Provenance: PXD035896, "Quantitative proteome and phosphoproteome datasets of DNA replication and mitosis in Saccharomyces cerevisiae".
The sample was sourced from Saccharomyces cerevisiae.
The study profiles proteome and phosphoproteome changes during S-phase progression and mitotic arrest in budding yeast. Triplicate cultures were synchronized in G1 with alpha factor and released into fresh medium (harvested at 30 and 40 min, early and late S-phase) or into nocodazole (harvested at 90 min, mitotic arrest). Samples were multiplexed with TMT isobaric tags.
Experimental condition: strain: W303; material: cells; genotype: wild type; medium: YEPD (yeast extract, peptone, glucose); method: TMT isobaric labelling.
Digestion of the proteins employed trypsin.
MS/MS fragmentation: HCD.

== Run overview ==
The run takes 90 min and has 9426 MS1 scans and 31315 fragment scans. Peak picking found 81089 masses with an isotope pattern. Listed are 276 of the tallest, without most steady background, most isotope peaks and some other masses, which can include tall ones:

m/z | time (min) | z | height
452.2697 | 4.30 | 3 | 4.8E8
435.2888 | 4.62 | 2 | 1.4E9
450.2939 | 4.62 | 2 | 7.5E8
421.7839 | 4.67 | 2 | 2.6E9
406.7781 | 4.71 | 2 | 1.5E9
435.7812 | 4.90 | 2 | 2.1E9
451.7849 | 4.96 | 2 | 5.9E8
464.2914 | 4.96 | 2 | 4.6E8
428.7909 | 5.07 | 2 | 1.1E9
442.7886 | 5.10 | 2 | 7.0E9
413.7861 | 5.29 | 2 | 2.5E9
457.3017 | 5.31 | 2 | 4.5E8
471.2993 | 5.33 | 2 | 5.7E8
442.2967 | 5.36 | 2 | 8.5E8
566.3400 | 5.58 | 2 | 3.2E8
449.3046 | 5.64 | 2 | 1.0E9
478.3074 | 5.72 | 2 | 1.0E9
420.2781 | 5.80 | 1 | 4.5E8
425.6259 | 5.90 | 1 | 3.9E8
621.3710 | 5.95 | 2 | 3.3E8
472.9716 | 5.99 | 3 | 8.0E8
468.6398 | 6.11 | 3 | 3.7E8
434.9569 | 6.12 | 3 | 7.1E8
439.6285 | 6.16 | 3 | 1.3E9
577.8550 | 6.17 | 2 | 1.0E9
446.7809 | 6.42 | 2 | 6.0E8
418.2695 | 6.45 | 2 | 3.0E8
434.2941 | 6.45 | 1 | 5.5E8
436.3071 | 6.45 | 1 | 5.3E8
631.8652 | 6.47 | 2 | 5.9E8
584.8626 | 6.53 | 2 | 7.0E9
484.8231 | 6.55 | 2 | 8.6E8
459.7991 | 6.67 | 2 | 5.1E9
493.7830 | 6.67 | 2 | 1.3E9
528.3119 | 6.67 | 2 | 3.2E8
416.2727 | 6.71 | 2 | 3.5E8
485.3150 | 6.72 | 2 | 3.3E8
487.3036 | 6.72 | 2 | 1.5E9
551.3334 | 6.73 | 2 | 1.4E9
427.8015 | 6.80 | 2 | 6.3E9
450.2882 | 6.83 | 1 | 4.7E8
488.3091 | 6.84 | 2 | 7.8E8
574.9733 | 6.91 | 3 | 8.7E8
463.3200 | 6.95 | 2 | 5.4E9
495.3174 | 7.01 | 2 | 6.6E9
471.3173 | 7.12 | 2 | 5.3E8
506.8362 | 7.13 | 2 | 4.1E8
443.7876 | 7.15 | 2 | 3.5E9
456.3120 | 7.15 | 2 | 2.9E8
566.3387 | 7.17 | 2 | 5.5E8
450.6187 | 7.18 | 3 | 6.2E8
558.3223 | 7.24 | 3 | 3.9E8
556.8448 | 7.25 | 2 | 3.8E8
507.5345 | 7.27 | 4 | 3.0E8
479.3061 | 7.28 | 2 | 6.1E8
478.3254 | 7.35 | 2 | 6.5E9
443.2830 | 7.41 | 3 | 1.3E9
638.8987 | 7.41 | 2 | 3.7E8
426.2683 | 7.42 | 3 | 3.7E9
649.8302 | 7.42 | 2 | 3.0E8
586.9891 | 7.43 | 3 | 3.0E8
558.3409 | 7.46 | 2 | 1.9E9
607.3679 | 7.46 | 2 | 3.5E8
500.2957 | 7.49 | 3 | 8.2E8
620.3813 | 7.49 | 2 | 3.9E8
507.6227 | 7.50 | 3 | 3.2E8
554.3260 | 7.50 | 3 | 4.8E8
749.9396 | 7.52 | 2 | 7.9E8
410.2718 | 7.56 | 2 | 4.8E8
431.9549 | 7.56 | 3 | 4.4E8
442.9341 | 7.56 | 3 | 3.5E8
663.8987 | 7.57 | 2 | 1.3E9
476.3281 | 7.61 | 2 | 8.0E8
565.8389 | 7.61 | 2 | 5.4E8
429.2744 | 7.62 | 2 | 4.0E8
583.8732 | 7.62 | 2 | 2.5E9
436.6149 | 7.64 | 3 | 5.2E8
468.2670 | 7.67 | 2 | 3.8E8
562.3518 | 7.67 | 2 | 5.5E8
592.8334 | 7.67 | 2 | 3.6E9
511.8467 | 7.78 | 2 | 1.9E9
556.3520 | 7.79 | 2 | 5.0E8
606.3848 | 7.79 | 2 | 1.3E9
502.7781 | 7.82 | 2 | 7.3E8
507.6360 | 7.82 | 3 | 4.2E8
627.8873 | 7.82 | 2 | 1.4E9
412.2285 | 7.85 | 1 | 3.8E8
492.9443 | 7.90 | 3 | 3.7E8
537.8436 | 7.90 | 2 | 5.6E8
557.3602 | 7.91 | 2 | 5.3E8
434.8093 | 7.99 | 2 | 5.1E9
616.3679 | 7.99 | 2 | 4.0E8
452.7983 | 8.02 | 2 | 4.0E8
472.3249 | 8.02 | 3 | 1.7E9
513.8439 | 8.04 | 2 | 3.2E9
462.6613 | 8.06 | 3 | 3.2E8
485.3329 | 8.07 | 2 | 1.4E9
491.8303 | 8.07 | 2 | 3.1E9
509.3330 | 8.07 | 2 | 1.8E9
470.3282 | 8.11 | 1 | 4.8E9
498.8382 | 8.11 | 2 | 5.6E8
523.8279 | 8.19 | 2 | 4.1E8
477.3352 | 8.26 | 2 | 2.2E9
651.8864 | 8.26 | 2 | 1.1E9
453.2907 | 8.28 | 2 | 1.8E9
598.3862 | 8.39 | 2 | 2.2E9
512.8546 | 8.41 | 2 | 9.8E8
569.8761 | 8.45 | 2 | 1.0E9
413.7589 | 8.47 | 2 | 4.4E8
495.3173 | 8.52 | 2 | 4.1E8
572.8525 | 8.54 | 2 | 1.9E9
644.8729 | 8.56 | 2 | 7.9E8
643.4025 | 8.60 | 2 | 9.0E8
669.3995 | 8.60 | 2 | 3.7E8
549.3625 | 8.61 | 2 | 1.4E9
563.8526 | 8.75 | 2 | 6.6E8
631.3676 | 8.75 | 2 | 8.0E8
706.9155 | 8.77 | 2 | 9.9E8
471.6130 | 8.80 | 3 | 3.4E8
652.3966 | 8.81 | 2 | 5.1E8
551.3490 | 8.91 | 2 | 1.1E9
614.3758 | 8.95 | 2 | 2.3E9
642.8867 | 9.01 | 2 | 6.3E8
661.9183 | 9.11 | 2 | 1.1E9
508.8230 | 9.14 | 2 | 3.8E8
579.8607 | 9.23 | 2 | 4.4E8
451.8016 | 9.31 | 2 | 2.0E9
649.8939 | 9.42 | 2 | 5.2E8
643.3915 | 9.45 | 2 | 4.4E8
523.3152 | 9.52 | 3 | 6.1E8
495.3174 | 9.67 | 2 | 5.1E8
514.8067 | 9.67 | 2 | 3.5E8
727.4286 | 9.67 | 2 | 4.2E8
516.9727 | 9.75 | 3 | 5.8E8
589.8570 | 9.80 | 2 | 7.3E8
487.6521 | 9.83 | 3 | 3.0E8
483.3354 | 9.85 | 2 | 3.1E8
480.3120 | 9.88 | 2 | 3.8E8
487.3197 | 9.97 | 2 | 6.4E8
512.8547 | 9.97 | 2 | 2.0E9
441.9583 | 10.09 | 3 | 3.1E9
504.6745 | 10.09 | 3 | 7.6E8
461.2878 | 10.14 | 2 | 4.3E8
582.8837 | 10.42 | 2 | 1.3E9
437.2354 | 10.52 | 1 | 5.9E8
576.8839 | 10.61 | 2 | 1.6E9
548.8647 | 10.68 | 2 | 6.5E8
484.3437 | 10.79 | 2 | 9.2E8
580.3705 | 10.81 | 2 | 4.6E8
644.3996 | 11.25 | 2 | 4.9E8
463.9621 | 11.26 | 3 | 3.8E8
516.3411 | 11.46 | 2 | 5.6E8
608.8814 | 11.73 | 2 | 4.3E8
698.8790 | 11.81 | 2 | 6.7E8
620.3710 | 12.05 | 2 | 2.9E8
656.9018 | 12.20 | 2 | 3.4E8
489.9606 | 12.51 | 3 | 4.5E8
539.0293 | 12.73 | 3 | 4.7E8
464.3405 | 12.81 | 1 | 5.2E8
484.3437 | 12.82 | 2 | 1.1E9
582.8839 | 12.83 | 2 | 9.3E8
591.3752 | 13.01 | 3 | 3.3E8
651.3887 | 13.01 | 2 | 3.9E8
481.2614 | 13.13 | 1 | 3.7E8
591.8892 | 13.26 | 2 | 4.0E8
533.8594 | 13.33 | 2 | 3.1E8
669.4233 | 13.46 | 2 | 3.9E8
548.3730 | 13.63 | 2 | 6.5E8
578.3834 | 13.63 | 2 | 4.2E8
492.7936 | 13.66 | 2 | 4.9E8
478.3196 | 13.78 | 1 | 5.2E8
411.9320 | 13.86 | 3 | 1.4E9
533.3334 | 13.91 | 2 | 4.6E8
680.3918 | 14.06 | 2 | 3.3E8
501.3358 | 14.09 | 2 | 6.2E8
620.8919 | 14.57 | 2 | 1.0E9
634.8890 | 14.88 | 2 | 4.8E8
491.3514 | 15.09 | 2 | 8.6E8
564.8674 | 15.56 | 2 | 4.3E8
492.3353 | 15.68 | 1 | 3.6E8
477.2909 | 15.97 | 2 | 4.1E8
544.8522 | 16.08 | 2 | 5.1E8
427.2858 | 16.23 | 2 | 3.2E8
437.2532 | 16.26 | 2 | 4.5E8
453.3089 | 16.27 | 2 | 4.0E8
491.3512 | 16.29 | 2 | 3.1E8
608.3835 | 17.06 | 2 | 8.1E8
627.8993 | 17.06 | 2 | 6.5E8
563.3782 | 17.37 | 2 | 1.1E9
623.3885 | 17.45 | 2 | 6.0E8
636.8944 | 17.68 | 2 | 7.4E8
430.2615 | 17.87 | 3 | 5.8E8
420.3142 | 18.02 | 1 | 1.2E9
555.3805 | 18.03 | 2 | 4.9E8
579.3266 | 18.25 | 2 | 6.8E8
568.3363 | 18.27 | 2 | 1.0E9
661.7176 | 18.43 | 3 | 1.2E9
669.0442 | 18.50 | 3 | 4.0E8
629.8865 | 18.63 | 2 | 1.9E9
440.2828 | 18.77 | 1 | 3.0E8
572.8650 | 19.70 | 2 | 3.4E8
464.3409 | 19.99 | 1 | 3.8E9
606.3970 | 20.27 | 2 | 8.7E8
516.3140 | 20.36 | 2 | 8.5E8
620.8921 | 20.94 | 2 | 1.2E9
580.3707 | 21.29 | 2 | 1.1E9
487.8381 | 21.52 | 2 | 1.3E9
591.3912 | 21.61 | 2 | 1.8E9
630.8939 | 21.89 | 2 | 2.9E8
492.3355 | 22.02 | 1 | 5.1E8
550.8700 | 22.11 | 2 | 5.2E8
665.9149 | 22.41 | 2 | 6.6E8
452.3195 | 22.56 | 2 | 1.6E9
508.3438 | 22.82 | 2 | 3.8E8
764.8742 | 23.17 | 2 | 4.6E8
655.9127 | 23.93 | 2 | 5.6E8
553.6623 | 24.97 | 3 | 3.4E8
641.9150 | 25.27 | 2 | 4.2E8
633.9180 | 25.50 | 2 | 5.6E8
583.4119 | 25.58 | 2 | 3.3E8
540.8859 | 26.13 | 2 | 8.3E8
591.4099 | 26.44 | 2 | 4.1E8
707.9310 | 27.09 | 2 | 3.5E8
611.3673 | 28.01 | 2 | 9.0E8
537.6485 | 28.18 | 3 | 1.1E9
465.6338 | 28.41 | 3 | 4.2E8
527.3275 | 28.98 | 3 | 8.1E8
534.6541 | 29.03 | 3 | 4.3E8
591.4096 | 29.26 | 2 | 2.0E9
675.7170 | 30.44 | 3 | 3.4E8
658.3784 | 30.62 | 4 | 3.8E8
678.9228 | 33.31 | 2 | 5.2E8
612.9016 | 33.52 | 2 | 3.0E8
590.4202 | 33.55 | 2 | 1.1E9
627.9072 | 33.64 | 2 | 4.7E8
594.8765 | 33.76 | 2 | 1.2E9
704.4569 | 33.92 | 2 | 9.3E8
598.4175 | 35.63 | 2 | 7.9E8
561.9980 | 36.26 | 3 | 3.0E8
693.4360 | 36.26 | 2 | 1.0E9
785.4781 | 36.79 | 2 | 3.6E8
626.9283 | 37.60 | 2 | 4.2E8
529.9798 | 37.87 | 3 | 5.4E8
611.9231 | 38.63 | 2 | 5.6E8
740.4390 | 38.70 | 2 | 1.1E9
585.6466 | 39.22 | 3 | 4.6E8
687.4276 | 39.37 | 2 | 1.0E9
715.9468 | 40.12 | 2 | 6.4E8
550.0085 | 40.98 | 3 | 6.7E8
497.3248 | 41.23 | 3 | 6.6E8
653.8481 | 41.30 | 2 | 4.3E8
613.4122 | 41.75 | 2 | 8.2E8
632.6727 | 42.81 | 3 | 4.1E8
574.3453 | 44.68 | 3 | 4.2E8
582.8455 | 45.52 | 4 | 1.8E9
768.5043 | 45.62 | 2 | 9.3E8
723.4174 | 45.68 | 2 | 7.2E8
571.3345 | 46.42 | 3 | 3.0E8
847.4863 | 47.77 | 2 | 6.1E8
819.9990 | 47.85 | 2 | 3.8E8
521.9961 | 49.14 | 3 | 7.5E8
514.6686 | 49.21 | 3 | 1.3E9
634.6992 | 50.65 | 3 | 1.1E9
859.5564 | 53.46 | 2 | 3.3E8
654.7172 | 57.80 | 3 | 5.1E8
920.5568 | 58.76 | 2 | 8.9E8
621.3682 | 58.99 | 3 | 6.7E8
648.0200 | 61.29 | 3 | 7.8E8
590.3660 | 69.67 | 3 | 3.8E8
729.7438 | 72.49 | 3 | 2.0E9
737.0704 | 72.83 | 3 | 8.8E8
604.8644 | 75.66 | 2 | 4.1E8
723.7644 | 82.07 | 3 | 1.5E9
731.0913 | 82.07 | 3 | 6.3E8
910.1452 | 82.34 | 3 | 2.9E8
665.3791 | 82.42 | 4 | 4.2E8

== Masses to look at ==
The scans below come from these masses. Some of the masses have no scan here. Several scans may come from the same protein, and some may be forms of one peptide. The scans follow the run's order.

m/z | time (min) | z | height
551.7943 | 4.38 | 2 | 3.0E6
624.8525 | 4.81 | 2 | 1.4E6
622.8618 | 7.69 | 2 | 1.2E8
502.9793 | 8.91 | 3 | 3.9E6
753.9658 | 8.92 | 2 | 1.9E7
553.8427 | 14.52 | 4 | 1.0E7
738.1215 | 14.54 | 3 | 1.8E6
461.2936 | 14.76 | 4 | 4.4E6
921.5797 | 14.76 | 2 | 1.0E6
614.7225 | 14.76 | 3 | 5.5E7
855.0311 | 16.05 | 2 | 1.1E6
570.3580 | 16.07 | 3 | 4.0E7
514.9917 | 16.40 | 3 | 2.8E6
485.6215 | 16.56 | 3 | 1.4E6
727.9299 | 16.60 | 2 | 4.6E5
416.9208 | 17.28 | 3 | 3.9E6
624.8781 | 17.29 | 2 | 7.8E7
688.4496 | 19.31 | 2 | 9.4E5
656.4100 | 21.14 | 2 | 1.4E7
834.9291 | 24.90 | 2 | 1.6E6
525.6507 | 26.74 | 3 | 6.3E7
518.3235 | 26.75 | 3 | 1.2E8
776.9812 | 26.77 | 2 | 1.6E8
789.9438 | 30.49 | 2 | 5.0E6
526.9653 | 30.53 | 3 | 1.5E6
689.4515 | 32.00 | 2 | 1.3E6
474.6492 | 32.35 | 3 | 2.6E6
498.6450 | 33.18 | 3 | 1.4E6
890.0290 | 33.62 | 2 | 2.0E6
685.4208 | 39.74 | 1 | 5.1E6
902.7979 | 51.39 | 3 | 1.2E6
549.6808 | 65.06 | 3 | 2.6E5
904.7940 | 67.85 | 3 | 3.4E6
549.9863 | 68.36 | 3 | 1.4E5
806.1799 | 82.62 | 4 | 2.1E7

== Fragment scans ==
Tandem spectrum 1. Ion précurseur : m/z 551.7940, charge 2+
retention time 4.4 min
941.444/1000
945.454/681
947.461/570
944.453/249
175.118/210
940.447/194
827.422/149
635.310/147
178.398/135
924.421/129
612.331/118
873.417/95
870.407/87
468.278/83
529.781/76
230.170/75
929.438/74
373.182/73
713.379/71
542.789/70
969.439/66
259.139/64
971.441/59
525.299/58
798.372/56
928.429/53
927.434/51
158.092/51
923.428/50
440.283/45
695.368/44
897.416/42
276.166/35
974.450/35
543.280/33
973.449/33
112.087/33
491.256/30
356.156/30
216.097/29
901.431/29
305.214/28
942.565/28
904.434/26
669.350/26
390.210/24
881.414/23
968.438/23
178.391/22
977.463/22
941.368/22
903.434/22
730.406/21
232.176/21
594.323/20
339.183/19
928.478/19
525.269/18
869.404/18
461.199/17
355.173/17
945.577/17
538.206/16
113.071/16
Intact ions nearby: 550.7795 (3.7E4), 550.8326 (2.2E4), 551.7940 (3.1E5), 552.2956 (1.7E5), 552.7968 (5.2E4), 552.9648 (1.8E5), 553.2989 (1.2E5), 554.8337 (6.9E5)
Fragment annotation: 175.118 -> y1, 276.166 -> y2, 390.210 -> y3, 491.256 -> y4, 635.310 -> y6, 468.278 -> b1, 525.299 -> b2, 612.331 -> b3, 713.379 -> b4, 827.422 -> b5, 158.092 -> y1-17, 259.139 -> y2-17, 373.182 -> y3-17, 594.323 -> b3-18, 695.368 -> b4-18, 440.283 -> a1, 542.789 -> parent-18^2, 543.280 -> parent-17^2, 112.087 -> imm R-17, 305.214 -> intact tag
Peptide: [+304.2071]-YGSTNTR [firm, 99%]
Source protein: Multiprotein-bridging factor 1 (MBF1, O14467)

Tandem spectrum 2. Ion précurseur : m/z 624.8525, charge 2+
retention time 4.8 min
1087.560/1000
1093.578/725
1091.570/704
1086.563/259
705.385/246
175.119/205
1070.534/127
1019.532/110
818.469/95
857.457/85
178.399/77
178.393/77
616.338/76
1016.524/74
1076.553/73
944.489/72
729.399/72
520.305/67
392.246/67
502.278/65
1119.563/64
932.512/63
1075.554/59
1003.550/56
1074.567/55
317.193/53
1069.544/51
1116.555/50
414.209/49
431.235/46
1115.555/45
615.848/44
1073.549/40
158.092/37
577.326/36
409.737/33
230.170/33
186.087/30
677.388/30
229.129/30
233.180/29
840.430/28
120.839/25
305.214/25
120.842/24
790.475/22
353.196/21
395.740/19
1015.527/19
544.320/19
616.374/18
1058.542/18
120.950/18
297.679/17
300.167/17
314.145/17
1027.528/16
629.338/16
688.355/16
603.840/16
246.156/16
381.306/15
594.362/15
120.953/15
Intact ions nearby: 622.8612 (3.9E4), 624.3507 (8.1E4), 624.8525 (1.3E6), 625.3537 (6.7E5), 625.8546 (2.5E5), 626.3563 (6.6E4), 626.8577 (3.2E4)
Fragment annotation: 175.119 -> y1, 246.156 -> y2, 317.193 -> y3, 431.235 -> y4, 544.320 -> y5, 729.399 -> y7, 857.457 -> y8, 392.246 -> b1, 520.305 -> b2, 577.326 -> b3, 705.385 -> b4, 818.469 -> b5, 932.512 -> b6, 1003.550 -> b7, 158.092 -> y1-17, 229.129 -> y2-17, 300.167 -> y3-17, 414.209 -> y4-17, 840.430 -> y8-17, 688.355 -> b4-17, 677.388 -> a4, 790.475 -> a5, 615.848 -> parent-18^2, 616.338 -> parent-17^2, 314.145 -> internal QGQ, 305.214 -> intact tag
Peptide: [+304.2071]-SQGQINAAR [firm, 99%]
Source protein: Multiprotein-bridging factor 1 (MBF1, O14467)

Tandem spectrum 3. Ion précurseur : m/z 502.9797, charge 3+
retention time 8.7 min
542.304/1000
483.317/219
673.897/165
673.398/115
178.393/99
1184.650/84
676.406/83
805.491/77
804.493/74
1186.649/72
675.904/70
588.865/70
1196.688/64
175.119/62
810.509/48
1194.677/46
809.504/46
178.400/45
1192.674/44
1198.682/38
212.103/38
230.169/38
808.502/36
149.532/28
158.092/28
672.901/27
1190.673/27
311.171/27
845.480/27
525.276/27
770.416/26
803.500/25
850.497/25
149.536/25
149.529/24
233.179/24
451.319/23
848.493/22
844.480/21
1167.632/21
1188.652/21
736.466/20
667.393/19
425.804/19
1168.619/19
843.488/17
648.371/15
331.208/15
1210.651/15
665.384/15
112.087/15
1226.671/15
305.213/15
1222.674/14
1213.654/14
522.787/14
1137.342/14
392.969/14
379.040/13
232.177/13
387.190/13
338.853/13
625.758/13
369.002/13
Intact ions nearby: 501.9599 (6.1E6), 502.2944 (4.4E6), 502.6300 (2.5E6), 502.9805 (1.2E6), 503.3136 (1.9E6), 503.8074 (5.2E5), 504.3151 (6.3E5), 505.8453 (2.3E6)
Fragment annotation: 175.119 -> y1, 331.208 -> y3, 542.304 -> y5, 770.416 -> y7, 425.804 -> b2^2, 483.317 -> b3^2, 588.865 -> b5^2, 158.092 -> y1-17, 525.276 -> y5-17, 212.103 -> internal PN, 311.171 -> internal PNV, 112.087 -> imm R-17, 305.213 -> intact tag
Peptide: [+304.2071]-K[+304.2071]LDPNVGR [good, 90%]
Source protein: Multiprotein-bridging factor 1 (MBF1, O14467)

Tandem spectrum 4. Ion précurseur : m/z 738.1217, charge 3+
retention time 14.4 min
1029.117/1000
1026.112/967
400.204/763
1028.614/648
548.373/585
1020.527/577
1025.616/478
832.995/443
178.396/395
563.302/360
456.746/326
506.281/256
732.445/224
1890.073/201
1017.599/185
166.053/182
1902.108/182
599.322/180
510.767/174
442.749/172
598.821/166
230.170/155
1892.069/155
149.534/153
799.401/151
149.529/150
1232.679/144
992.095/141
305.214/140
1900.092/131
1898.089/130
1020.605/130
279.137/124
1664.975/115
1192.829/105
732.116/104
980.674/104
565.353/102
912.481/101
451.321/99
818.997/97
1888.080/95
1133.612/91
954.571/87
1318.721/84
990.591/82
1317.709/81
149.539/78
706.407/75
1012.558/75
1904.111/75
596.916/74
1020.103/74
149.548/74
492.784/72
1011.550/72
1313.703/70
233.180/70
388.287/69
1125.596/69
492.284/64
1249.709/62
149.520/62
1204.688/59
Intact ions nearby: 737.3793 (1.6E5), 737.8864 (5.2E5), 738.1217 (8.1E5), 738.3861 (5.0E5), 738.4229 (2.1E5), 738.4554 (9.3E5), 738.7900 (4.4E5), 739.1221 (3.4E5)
Fragment annotation: 451.321 -> y1, 548.373 -> y2, 980.674 -> y3, 1192.829 -> y5, 596.916 -> y5^2, 565.353 -> y9^3, 1020.527 -> b6, 510.767 -> b6^2, 1133.612 -> b7, 1232.679 -> b8, 1664.975 -> b9, 832.995 -> b9^2, 1204.688 -> a8, 732.116 -> parent-18^3, 732.445 -> parent-17^3, 305.214 -> intact tag
Peptide: [+304.2071]-VDRETDIVK[+304.2071]PK[+304.2071] [firm, 99%]
Source protein: Multiprotein-bridging factor 1 (MBF1, O14467)

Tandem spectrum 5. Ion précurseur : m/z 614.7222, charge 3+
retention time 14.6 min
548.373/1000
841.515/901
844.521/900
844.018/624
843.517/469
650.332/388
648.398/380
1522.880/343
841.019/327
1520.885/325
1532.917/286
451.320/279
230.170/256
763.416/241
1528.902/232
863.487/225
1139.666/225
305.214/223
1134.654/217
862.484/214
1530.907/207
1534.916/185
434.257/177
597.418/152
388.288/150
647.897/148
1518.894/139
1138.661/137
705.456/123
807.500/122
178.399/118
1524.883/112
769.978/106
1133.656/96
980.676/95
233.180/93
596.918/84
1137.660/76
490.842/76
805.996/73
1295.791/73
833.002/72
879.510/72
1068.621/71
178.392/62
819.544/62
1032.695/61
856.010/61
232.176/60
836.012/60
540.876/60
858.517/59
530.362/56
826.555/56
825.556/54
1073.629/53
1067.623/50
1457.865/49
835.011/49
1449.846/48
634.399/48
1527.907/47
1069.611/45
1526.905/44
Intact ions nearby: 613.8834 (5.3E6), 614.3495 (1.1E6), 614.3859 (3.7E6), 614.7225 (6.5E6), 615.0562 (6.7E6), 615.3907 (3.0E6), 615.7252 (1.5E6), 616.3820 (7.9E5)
Against scan 4, the neutral mass is about 370.20 Da lighter. Shared peaks include that scan's y1, y2, y3 and y5^2. Shifted by that mass, divided by the ion's charge: that scan's b6 to 650.332 (b3 here), b7 to 763.416 (b4 here), b8 to 862.484 (b5 here), b9^2 to 647.897 (b6^2 here).
Fragment annotation: 451.320 -> y1, 548.373 -> y2, 980.676 -> y3, 490.842 -> y3^2, 596.918 -> y5^2, 434.257 -> b1, 650.332 -> b3, 763.416 -> b4, 862.484 -> b5, 647.897 -> b6^2, 530.362 -> y2-18, 305.214 -> intact tag, 863.487 -> b5 13C
Peptide: [+304.2071]-ETDIVK[+304.2071]PK[+304.2071] [firm, 99%]
Source protein: Multiprotein-bridging factor 1 (MBF1, O14467)

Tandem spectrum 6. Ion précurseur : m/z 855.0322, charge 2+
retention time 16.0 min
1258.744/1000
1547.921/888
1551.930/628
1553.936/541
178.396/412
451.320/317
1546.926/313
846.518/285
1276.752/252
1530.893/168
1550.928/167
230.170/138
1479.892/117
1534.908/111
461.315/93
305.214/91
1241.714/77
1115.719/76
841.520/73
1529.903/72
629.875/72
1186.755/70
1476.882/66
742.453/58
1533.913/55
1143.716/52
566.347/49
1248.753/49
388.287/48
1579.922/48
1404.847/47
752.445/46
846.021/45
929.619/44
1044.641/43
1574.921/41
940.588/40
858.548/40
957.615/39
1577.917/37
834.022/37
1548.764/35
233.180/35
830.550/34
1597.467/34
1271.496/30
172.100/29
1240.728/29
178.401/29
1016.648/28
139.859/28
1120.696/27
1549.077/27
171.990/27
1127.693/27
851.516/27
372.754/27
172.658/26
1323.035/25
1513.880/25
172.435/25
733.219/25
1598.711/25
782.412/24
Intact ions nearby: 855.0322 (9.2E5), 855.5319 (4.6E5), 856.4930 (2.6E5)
Fragment annotation: 451.320 -> y1, 566.347 -> y2, 752.445 -> y4, 851.516 -> y5, 1120.696 -> y8, 1248.753 -> y9, 461.315 -> b1, 858.548 -> b5, 957.615 -> b6, 1044.641 -> b7, 1143.716 -> b8, 1258.744 -> b9, 629.875 -> b9^2, 742.453 -> b4-17, 841.520 -> b5-17, 940.588 -> b6-17, 1240.728 -> b9-18, 1241.714 -> b9-17, 830.550 -> a5, 929.619 -> a6, 1016.648 -> a7, 1115.719 -> a8, 846.021 -> parent-18^2, 846.518 -> parent-17^2, 305.214 -> intact tag
Peptide: [+304.2071]-RQGLVVSVDK[+304.2071] [firm, 99%]
Source protein: Multiprotein-bridging factor 1 (MBF1, O14467)

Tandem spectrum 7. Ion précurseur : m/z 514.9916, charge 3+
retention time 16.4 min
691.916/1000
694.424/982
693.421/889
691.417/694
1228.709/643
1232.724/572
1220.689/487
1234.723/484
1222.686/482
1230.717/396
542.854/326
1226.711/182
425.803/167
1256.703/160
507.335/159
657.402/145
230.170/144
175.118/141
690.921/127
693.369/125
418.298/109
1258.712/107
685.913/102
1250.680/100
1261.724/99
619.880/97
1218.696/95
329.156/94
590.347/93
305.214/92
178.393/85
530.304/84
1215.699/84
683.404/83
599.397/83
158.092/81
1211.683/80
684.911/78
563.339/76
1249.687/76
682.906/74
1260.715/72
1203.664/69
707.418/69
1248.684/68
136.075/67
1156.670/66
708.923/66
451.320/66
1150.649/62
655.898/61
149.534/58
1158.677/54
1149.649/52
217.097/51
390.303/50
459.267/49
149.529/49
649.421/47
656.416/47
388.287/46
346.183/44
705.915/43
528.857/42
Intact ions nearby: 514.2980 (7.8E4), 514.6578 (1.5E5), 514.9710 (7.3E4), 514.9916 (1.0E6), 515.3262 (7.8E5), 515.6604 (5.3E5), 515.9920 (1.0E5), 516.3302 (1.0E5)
Fragment annotation: 175.118 -> y1, 346.183 -> y3, 459.267 -> y4, 530.304 -> y5, 693.369 -> y6, 563.339 -> y7^2, 418.298 -> b1, 425.803 -> b2^2, 507.335 -> b3^2, 542.854 -> b4^2, 599.397 -> b5^2, 656.416 -> b6^2, 158.092 -> y1-17, 329.156 -> y3-17, 390.303 -> a1, 136.075 -> imm Y, 305.214 -> intact tag
Peptide: [+304.2071]-LK[+304.2071]YALNGR [good, 90%]
Source protein: Small ribosomal subunit protein eS4B (RPS4B, P0CX36)

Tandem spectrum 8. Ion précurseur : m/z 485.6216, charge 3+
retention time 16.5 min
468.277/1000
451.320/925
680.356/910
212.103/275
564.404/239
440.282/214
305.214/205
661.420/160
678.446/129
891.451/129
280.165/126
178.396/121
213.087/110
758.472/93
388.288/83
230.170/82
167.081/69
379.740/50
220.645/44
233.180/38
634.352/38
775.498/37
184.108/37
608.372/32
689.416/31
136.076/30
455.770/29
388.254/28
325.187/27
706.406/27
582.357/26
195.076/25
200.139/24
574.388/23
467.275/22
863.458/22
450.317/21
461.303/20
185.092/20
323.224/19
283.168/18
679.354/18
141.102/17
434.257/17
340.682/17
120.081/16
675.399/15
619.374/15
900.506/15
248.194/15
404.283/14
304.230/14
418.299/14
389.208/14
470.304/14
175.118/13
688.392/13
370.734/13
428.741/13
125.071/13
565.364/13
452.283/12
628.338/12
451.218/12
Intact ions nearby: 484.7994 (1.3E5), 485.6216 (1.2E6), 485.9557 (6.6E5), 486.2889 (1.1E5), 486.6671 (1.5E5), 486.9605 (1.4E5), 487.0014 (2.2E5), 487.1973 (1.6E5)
Fragment annotation: 451.320 -> y1, 564.404 -> y2, 678.446 -> y3, 775.498 -> y4, 388.254 -> y4^2, 468.277 -> b1, 680.356 -> b3, 891.451 -> b5, 661.420 -> y3-17, 758.472 -> y4-17, 379.740 -> y4-17^2, 440.282 -> a1, 863.458 -> a5, 184.108 -> internal PN-28, 185.092 -> internal PD-28, 212.103 -> internal PN, 213.087 -> internal PD, 325.187 -> internal PNI, 136.076 -> imm Y, 305.214 -> intact tag
Peptide: [+304.2071]-YPDPNIK[+304.2071] [firm, 99%]
Source protein: Small ribosomal subunit protein eS4B (RPS4B, P0CX36)

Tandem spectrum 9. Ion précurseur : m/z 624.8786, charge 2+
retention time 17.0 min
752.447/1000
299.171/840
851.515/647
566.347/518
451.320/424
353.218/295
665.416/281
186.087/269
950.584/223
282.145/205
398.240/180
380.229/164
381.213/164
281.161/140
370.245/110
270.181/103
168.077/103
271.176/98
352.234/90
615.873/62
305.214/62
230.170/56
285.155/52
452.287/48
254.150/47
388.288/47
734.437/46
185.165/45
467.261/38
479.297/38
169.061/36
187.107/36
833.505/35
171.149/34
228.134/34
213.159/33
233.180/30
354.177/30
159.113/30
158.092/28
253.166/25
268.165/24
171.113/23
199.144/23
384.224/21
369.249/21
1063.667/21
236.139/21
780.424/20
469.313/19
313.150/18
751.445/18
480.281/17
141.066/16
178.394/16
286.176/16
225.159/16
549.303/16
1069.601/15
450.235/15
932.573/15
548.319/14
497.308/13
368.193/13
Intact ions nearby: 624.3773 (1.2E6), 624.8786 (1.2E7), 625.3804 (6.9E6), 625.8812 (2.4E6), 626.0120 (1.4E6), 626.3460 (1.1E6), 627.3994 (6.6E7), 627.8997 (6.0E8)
Against scan 6, the neutral mass is about 460.31 Da lighter. Shared peaks include that scan's y1, y2, y4 and y5. Moved by the same mass: that scan's b5 to 398.240 (b4 here), b6 to 497.308 (b5 here).
Fragment annotation: 451.320 -> y1, 566.347 -> y2, 665.416 -> y3, 752.447 -> y4, 851.515 -> y5, 950.584 -> y6, 1063.667 -> y7, 186.087 -> b2, 299.171 -> b3, 398.240 -> b4, 497.308 -> b5, 734.437 -> y4-18, 833.505 -> y5-18, 932.573 -> y6-18, 168.077 -> b2-18, 169.061 -> b2-17, 281.161 -> b3-18, 282.145 -> b3-17, 380.229 -> b4-18, 381.213 -> b4-17, 479.297 -> b5-18, 480.281 -> b5-17, 780.424 -> b8-18, 158.092 -> a2, 271.176 -> a3, 370.245 -> a4, 469.313 -> a5, 615.873 -> parent-18^2, 159.113 -> internal VS-28, 171.113 -> internal GL, 171.149 -> internal VV-28, 185.165 -> internal LV-28, 187.107 -> internal VS, 199.144 -> internal VV, 213.159 -> internal LV, 268.165 -> internal VVS-18, 270.181 -> internal GLV, 286.176 -> internal VVS, 369.249 -> internal GLVV, 305.214 -> intact tag
Peptide: QGLVVSVDK[+304.2071] [firm, 99%]
Source protein: Multiprotein-bridging factor 1 (MBF1, O14467)

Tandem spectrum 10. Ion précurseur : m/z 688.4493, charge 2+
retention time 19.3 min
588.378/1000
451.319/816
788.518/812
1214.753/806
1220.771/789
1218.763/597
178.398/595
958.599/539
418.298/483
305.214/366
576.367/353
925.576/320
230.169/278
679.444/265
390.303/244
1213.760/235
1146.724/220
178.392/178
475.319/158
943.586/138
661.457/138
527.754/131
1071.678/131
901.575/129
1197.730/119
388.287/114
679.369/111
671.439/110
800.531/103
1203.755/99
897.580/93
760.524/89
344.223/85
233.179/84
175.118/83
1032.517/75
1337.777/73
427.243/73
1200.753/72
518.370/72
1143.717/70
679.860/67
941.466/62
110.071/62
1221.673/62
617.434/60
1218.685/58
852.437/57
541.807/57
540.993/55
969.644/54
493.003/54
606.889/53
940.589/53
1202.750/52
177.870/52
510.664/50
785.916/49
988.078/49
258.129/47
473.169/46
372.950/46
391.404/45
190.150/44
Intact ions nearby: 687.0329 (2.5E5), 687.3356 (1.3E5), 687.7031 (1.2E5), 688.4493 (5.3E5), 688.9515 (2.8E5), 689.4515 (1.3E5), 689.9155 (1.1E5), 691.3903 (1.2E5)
Fragment annotation: 451.319 -> y1, 588.378 -> y2, 800.531 -> y4, 901.575 -> y5, 958.599 -> y6, 418.298 -> b1, 475.319 -> b2, 576.367 -> b3, 788.518 -> b5, 925.576 -> b6, 940.589 -> y6-18, 671.439 -> b4-18, 390.303 -> a1, 760.524 -> a5, 897.580 -> a6, 679.444 -> parent-18^2, 110.071 -> imm H, 305.214 -> intact tag
Peptide: [+304.2071]-IGTIVHK[+304.2071] [good, 95%]
Source protein: Small ribosomal subunit protein eS4B (RPS4B, P0CX36)

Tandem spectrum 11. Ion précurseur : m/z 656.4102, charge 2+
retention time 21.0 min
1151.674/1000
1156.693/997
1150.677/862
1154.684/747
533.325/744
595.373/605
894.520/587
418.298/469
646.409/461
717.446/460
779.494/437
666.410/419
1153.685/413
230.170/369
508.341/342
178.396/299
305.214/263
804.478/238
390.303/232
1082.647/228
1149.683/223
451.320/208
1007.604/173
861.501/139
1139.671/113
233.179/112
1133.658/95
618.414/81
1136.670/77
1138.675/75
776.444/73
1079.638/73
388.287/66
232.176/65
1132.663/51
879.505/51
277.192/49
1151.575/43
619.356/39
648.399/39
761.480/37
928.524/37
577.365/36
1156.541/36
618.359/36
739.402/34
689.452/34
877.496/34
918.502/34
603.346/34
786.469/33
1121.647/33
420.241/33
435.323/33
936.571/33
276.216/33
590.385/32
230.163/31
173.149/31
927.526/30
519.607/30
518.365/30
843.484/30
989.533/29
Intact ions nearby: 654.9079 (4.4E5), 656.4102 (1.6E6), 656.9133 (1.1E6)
Fragment annotation: 451.320 -> y1, 508.341 -> y2, 595.373 -> y3, 666.410 -> y4, 779.494 -> y5, 894.520 -> y6, 418.298 -> b1, 533.325 -> b2, 646.409 -> b3, 717.446 -> b4, 804.478 -> b5, 861.501 -> b6, 577.365 -> y3-18, 648.399 -> y4-18, 761.480 -> y5-18, 877.496 -> y6-17, 786.469 -> b5-18, 843.484 -> b6-18, 390.303 -> a1, 618.414 -> a3, 689.452 -> a4, 305.214 -> intact tag
Peptide: [+304.2071]-IDLASGK[+304.2071] [firm, 99%]
Source protein: Small ribosomal subunit protein eS4B (RPS4B, P0CX36)

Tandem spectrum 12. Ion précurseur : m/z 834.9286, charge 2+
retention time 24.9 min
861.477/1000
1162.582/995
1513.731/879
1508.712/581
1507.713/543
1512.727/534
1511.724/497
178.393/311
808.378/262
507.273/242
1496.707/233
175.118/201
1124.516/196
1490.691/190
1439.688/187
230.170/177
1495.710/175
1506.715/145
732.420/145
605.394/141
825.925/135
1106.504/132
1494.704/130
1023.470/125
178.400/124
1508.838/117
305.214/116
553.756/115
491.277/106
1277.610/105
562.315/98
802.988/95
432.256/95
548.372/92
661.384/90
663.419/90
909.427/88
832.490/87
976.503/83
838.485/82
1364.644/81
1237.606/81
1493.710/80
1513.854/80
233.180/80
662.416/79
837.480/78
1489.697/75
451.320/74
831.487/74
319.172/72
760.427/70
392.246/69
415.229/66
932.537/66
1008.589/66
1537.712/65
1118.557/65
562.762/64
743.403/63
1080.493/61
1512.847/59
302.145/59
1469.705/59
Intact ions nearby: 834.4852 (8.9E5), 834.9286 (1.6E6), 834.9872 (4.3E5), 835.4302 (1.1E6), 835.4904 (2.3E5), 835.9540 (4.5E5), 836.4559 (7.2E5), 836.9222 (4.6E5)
Fragment annotation: 175.118 -> y1, 319.172 -> y3, 432.256 -> y4, 760.427 -> y7, 861.477 -> y8, 976.503 -> y9, 1162.582 -> y10, 1277.610 -> y11, 392.246 -> b1, 507.273 -> b2, 808.378 -> b4, 909.427 -> b5, 1023.470 -> b6, 1124.516 -> b7, 1237.606 -> b8, 302.145 -> y3-17, 415.229 -> y4-17, 743.403 -> y7-17, 1106.504 -> b7-18, 825.925 -> parent-18^2, 305.214 -> intact tag
Peptide: [+304.2071]-SDWDTNTIIGSR [firm, 99%]
Source protein: Multiprotein-bridging factor 1 (MBF1, O14467)

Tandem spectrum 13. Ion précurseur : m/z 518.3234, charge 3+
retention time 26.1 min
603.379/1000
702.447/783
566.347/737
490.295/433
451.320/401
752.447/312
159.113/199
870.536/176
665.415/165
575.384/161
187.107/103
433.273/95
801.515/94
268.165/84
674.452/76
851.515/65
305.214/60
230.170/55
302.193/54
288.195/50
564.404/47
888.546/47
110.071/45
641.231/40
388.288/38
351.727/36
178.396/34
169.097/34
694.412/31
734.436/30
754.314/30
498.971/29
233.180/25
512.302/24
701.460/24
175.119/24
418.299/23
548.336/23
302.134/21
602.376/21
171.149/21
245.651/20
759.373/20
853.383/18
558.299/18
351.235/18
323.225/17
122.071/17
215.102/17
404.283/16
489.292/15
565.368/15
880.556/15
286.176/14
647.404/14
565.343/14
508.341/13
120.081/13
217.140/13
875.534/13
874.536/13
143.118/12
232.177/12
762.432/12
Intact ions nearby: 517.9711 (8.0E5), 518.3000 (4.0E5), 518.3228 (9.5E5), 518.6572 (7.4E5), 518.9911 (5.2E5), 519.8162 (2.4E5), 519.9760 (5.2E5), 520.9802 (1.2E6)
Against scan 9, this peptide measures about 304.21 Da heavier. The peaks in common include that scan's y1, y2, y3, y4 and y5. Shifted by that mass: that scan's b2 to 490.295, b3 to 603.379, b4 to 702.447, b5 to 801.515.
Fragment annotation: 451.320 -> y1, 566.347 -> y2, 665.415 -> y3, 752.447 -> y4, 851.515 -> y5, 433.273 -> b1, 490.295 -> b2, 603.379 -> b3, 702.447 -> b4, 801.515 -> b5, 888.546 -> b6, 548.336 -> y2-18, 647.404 -> y3-18, 734.436 -> y4-18, 870.536 -> b6-18, 575.384 -> a3, 674.452 -> a4, 159.113 -> internal VS-28, 169.097 -> internal VS-18, 187.107 -> internal VS, 215.102 -> internal VD, 268.165 -> internal VVS-18, 286.176 -> internal VVS, 302.134 -> internal SVD, 305.214 -> intact tag
Peptide: [+304.2071]-QGLVVSVDK[+304.2071] [firm, 99%]
Source protein: Multiprotein-bridging factor 1 (MBF1, O14467)

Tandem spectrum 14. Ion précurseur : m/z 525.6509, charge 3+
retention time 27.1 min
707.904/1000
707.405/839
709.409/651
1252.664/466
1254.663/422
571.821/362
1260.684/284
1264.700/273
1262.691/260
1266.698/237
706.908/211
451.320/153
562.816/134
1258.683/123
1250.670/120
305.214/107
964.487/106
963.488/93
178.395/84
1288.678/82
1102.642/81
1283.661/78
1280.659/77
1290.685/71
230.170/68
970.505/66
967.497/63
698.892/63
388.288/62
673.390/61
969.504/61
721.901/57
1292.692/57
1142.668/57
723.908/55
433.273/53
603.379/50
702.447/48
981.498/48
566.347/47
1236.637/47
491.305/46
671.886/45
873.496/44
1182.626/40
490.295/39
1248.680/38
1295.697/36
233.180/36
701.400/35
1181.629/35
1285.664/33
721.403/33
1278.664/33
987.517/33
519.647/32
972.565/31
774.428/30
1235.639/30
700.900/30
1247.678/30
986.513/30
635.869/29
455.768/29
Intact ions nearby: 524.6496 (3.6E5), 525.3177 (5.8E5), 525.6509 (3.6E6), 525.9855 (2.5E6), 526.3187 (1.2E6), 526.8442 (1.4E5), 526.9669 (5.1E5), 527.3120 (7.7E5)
Fragment annotation: 451.320 -> y1, 774.428 -> y4, 873.496 -> y5, 972.565 -> y6, 1142.668 -> y8, 433.273 -> b1, 490.295 -> b2, 603.379 -> b3, 702.447 -> b4, 519.647 -> parent-18^3, 305.214 -> intact tag
Peptide: [+304.2071]-QGLVVSVDK[+304.2071], carrying a sodium ion in place of a proton (+21.982 Da) at an undetermined site [tentative, 40%]; alternatively none of these [tentative, 60%]
Source protein: Multiprotein-bridging factor 1 (MBF1, O14467), if the peptide is right

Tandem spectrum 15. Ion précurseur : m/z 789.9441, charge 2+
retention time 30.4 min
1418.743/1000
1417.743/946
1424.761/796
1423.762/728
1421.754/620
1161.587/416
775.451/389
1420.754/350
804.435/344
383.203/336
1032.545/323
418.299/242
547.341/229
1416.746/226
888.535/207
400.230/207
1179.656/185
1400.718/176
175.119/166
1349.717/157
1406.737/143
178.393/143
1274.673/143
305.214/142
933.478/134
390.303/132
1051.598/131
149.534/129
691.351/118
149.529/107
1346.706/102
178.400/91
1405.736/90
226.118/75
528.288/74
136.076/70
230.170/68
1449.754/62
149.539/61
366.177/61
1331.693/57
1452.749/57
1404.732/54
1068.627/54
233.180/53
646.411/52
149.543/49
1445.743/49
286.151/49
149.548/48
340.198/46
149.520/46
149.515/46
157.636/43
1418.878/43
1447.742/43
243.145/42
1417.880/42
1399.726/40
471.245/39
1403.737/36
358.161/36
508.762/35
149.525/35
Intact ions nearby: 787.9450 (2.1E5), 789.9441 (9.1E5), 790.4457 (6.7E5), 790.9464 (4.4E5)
Fragment annotation: 175.119 -> y1, 400.230 -> y3, 528.288 -> y4, 691.351 -> y5, 804.435 -> y6, 933.478 -> y7, 1032.545 -> y8, 1161.587 -> y9, 418.299 -> b1, 547.341 -> b2, 646.411 -> b3, 775.451 -> b4, 888.535 -> b5, 1051.598 -> b6, 1179.656 -> b7, 286.151 -> y2-17, 383.203 -> y3-17, 390.303 -> a1, 358.161 -> internal EVE, 471.245 -> internal EVEI, 136.076 -> imm Y, 305.214 -> intact tag
Peptide: [+304.2071]-IEVEIYQPQR [firm, 99%]
Source protein: RNA annealing protein YRA2 (YRA2, P36036)

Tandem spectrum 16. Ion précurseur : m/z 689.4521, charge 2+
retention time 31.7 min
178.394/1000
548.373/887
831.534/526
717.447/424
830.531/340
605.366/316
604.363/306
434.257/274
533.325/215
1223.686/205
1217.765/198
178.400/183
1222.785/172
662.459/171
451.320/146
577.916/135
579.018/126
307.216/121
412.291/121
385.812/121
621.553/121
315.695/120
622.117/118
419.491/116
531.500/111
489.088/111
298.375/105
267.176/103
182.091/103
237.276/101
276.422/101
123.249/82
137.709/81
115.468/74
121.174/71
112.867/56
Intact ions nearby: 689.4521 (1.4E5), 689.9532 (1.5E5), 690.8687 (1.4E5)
Fragment annotation: 451.320 -> y1, 548.373 -> y2, 434.257 -> b1, 533.325 -> b2, 604.363 -> b3, 717.447 -> b4, 830.531 -> b5
Peptide: [+304.2071]-EVAIIPK[+304.2071] [firm, 98%]
Source protein: Ribosome assembly protein 4 (RSA4, P25382)

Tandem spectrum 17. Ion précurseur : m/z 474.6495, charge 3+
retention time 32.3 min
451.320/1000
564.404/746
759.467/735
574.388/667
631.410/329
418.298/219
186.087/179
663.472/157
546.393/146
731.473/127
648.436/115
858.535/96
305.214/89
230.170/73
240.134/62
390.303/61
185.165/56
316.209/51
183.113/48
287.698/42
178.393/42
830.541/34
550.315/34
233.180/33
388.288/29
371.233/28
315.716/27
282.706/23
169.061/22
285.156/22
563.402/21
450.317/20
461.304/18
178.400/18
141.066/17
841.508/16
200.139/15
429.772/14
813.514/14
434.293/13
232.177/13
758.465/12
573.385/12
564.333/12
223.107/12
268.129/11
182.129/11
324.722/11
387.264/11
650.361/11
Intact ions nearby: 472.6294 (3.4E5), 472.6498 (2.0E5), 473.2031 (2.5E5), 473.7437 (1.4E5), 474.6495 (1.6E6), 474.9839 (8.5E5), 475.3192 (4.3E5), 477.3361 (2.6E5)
Fragment annotation: none made
Peptide: unidentified

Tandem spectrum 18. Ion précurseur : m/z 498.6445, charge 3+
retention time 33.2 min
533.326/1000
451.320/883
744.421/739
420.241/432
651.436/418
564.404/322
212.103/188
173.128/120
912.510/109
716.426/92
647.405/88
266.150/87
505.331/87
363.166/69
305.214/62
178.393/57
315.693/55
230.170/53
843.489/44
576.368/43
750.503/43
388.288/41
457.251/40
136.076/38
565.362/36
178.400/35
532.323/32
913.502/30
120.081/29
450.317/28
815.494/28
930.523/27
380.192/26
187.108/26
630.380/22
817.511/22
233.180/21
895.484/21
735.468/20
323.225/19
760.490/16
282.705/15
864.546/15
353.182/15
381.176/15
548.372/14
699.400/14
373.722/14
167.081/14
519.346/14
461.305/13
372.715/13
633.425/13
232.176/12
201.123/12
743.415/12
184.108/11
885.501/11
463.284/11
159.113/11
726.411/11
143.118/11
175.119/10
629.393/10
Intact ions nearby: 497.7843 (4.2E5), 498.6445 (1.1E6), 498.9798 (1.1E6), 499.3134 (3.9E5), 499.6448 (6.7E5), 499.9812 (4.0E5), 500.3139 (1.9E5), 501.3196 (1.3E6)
Fragment annotation: 451.320 -> y1, 564.404 -> y2, 282.705 -> y2^2, 651.436 -> y3, 750.503 -> y4, 864.546 -> y5, 420.241 -> b1, 533.326 -> b2, 630.380 -> b3, 744.421 -> b4, 843.489 -> b5, 930.523 -> b6, 633.425 -> y3-18, 726.411 -> b4-18, 912.510 -> b6-18, 913.502 -> b6-17, 505.331 -> a2, 716.426 -> a4, 815.494 -> a5, 159.113 -> internal VS-28, 173.128 -> internal SI-28, 184.108 -> internal PN-28, 187.108 -> internal VS, 201.123 -> internal SI, 212.103 -> internal PN, 305.214 -> intact tag
Peptide: [+304.2071]-DLPNVSIK[+304.2071] [firm, 99%]
Source protein: Ribosome assembly protein 4 (RSA4, P25382)

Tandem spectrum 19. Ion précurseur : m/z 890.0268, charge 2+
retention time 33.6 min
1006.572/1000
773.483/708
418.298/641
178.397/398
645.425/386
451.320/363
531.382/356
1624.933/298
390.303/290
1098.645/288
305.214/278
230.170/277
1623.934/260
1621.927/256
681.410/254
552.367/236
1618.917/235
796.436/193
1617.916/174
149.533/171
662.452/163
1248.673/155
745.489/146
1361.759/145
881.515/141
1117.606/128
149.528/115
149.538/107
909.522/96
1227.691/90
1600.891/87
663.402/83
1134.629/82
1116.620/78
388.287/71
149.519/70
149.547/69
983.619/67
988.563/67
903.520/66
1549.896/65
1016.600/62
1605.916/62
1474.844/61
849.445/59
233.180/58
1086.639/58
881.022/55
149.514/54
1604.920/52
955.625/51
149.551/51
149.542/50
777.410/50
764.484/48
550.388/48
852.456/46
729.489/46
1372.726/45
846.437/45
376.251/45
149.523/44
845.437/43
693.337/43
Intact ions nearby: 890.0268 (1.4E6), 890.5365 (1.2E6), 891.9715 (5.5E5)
Fragment annotation: 451.320 -> y1, 552.367 -> y2, 681.410 -> y3, 796.436 -> y4, 909.522 -> y5, 1006.572 -> y6, 1134.629 -> y7, 1248.673 -> y8, 1361.759 -> y9, 418.298 -> b1, 531.382 -> b2, 645.425 -> b3, 773.483 -> b4, 983.619 -> b6, 1098.645 -> b7, 1227.691 -> b8, 663.402 -> y3-18, 988.563 -> y6-18, 1116.620 -> y7-18, 1117.606 -> y7-17, 390.303 -> a1, 745.489 -> a4, 955.625 -> a6, 881.022 -> parent-18^2, 881.515 -> parent-17^2, 305.214 -> intact tag
Peptide: [+304.2071]-LLNQPLDETK[+304.2071] [firm, 99%]
Source protein: Bud site selection protein 20 (BUD20, Q08004)

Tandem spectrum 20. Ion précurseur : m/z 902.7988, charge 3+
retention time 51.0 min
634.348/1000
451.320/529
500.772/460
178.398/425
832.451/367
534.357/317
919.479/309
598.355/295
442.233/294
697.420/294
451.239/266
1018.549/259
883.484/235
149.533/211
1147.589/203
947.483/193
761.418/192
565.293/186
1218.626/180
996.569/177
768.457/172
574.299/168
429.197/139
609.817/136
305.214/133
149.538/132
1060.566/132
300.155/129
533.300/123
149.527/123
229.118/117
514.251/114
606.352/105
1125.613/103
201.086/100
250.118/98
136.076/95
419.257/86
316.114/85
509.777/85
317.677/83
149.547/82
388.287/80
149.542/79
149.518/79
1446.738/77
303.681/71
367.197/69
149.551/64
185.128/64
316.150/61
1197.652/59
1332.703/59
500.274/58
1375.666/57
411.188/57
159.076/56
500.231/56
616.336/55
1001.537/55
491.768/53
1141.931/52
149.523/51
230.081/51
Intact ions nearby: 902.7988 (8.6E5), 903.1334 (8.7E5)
Fragment annotation: 451.320 -> y1, 598.355 -> y2, 761.418 -> y3, 947.483 -> y5, 1060.566 -> y6, 1375.666 -> y9, 419.257 -> b1, 533.300 -> b2, 634.348 -> b3, 832.451 -> b5, 919.479 -> b6, 1018.549 -> b7, 1147.589 -> b8, 1218.626 -> b9, 1446.738 -> b11, 534.357 -> y2-64, 697.420 -> y3-64, 768.457 -> y4-64, 883.484 -> y5-64, 996.569 -> y6-64, 1125.613 -> y7-64, 616.336 -> b3-18, 606.352 -> a3, 185.128 -> internal AL, 201.086 -> internal EA, 229.118 -> internal VE, 300.155 -> internal TPT, 316.114 -> internal DAE, 316.150 -> internal SVE, 429.197 -> internal EALD, 514.251 -> internal PTSVE, 136.076 -> imm Y, 305.214 -> intact tag
Peptide: [+304.2071]-NNTPTSVEALDAELDAYM[+15.9949]K[+304.2071] [firm, 99%]
Source protein: RNA annealing protein YRA2 (YRA2, P36036)

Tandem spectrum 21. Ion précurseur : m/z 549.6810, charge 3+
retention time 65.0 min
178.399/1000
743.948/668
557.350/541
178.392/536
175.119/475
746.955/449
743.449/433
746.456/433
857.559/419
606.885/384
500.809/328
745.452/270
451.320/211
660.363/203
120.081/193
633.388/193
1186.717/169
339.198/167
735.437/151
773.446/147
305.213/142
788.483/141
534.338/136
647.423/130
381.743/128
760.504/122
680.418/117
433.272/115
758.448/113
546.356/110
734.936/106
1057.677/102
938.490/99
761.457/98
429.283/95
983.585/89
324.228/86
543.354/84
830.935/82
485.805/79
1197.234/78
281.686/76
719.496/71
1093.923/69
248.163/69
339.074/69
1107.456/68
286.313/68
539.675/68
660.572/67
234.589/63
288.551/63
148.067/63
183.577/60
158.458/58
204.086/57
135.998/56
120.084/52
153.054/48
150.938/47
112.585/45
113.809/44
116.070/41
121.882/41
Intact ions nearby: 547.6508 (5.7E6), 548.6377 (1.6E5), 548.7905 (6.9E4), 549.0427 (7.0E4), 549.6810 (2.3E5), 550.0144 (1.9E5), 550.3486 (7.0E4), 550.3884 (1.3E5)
Fragment annotation: 175.119 -> y1, 534.338 -> y4, 647.423 -> y5, 760.504 -> y6, 857.559 -> y7, 429.283 -> y7^2, 1057.677 -> y9, 1186.717 -> y10, 339.198 -> b3^2, 500.809 -> b6^2, 557.350 -> b7^2, 606.885 -> b8^2, 680.418 -> b9^2, 660.363 -> b3-17, 773.446 -> b4-17, 983.585 -> b6-17, 324.228 -> internal LPL, 120.081 -> imm F, 305.213 -> intact tag
Peptide: [+304.2071]-RESLPLIVFLR [firm, 99%]
Source protein: Small ribosomal subunit protein eS4B (RPS4B, P0CX36)

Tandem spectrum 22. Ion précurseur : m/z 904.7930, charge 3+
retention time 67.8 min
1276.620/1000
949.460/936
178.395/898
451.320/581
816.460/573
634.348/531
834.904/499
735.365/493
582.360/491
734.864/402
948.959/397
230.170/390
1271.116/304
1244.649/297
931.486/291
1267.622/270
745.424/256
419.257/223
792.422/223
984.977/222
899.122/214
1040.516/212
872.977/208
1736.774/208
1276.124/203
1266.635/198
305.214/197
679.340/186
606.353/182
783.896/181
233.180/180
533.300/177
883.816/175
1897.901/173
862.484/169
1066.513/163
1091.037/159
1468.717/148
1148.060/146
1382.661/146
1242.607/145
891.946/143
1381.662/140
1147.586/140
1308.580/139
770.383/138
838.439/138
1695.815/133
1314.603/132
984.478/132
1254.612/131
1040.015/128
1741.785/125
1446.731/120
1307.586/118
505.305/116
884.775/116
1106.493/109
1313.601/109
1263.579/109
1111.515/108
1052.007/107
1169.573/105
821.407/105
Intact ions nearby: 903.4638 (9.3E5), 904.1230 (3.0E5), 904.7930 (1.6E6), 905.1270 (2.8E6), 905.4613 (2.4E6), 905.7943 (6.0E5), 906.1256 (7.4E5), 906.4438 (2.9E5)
Against scan 20, this peptide measures about 5.98 Da heavier. Shared peaks include scan 20's b1, b2, b3, b8 and y1. Shifted by that mass: that scan's y9 to 1381.662.
Fragment annotation: 451.320 -> y1, 582.360 -> y2, 745.424 -> y3, 816.460 -> y4, 931.486 -> y5, 1244.649 -> y8, 1381.662 -> y9, 1040.015 -> y16^2, 419.257 -> b1, 533.300 -> b2, 634.348 -> b3, 1147.586 -> b8, 1468.717 -> b11, 505.305 -> a2, 606.353 -> a3, 899.122 -> parent-17^3, 305.214 -> intact tag, 1040.516 -> y16^2 13C, 1382.661 -> y9 13C
Peptide: [+304.2071]-NNTPTSVEALDAELDAYMK[+304.2071] and a sodium ion in place of a proton (+21.982 Da), position not fixed by the fragments [good, 90%]
Source protein: RNA annealing protein YRA2 (YRA2, P36036)

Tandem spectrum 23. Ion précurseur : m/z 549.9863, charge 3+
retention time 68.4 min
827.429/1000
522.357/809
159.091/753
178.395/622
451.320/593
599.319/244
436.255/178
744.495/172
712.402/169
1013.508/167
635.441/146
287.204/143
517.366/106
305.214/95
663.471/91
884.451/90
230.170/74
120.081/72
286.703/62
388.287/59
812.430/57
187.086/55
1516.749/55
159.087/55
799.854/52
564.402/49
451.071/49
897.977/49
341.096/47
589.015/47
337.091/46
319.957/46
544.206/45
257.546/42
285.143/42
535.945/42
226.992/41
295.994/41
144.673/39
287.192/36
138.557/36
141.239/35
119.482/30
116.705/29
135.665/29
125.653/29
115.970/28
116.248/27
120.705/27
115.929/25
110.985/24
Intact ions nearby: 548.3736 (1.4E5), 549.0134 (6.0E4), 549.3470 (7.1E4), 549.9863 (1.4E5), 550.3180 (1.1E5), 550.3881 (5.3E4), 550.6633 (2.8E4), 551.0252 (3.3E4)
Fragment annotation: 451.320 -> y1, 522.357 -> y2, 635.441 -> y3, 436.255 -> b1, 599.319 -> b2, 712.402 -> b3, 827.429 -> b4, 1013.508 -> b5, 159.091 -> imm W, 305.214 -> intact tag
Peptide: [+304.2071]-MYLDWLAK[+304.2071] [firm, 99%]
Source protein: NAD-capped RNA hydrolase NPY1 (NPY1, P53164)

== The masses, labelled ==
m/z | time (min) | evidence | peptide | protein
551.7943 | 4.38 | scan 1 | [+304.2071]-YGSTNTR | MBF1
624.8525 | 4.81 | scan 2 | [+304.2071]-SQGQINAAR | MBF1
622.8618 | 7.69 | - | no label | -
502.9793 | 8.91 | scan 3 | [+304.2071]-K[+304.2071]LDPNVGR | MBF1
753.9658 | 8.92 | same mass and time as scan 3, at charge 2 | [+304.2071]-K[+304.2071]LDPNVGR | MBF1
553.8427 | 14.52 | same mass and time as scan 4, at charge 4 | [+304.2071]-VDRETDIVK[+304.2071]PK[+304.2071] | MBF1
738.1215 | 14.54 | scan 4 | [+304.2071]-VDRETDIVK[+304.2071]PK[+304.2071] | MBF1
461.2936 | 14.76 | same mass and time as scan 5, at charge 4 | [+304.2071]-ETDIVK[+304.2071]PK[+304.2071] | MBF1
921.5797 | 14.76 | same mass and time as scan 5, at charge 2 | [+304.2071]-ETDIVK[+304.2071]PK[+304.2071] | MBF1
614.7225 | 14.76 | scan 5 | [+304.2071]-ETDIVK[+304.2071]PK[+304.2071] | MBF1
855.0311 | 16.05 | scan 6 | [+304.2071]-RQGLVVSVDK[+304.2071] | MBF1
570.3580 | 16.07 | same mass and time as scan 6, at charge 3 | [+304.2071]-RQGLVVSVDK[+304.2071] | MBF1
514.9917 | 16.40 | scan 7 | [+304.2071]-LK[+304.2071]YALNGR | RPS4B
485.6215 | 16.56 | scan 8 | [+304.2071]-YPDPNIK[+304.2071] | RPS4B
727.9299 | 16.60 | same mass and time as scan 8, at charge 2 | [+304.2071]-YPDPNIK[+304.2071] | RPS4B
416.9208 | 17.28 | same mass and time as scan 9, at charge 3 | QGLVVSVDK[+304.2071] | MBF1
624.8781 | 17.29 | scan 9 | QGLVVSVDK[+304.2071] | MBF1
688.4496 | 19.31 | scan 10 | [+304.2071]-IGTIVHK[+304.2071] | RPS4B
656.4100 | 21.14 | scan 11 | [+304.2071]-IDLASGK[+304.2071] | RPS4B
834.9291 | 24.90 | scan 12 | [+304.2071]-SDWDTNTIIGSR | MBF1
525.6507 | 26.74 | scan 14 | [+304.2071]-QGLVVSVDK[+304.2071] + a sodium ion in place of a proton (+21.982 Da) (site open) (only a guess) | MBF1, if the peptide is right
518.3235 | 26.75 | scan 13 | [+304.2071]-QGLVVSVDK[+304.2071] | MBF1
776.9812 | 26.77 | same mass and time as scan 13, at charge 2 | [+304.2071]-QGLVVSVDK[+304.2071] | MBF1
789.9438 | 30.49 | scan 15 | [+304.2071]-IEVEIYQPQR | YRA2
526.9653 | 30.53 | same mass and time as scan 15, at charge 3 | [+304.2071]-IEVEIYQPQR | YRA2
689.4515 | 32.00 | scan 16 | [+304.2071]-EVAIIPK[+304.2071] | RSA4
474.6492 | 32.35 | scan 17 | no label | -
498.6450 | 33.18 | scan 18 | [+304.2071]-DLPNVSIK[+304.2071] | RSA4
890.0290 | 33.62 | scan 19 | [+304.2071]-LLNQPLDETK[+304.2071] | BUD20
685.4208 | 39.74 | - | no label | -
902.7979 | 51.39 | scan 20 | [+304.2071]-NNTPTSVEALDAELDAYM[+15.9949]K[+304.2071] | YRA2
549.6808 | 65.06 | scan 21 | [+304.2071]-RESLPLIVFLR | RPS4B
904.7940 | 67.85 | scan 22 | [+304.2071]-NNTPTSVEALDAELDAYMK[+304.2071] and a sodium ion in place of a proton (+21.982 Da), position not fixed by the fragments | YRA2
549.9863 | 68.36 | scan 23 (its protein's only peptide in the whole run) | [+304.2071]-MYLDWLAK[+304.2071] | NPY1 (rests on one peptide)
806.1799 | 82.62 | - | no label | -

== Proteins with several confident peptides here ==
- Scans 1, 2, 3, 4, 5, 6, 9, 12 and 13: 8 peptides of Multiprotein-bridging factor 1 (MBF1, O14467). These scans cover residues 2-13, 28-46, 48-54 and 65-83 of its 151 residues. Scan 14 may belong here too.
- Scans 7, 8, 10, 11 and 21: 5 peptides of Small ribosomal subunit protein eS4B (RPS4B, P0CX36). These scans cover residues 39-49, 52-59, 149-155, 162-168 and 192-198 of its 261 residues.
- Scans 15, 20 and 22: 2 peptides of RNA annealing protein YRA2 (YRA2, P36036). These scans cover residues 131-140 and 184-202 of its 203 residues.
- Scans 16 and 18: 2 peptides of Ribosome assembly protein 4 (RSA4, P25382). These scans cover residues 21-35 of its 515 residues.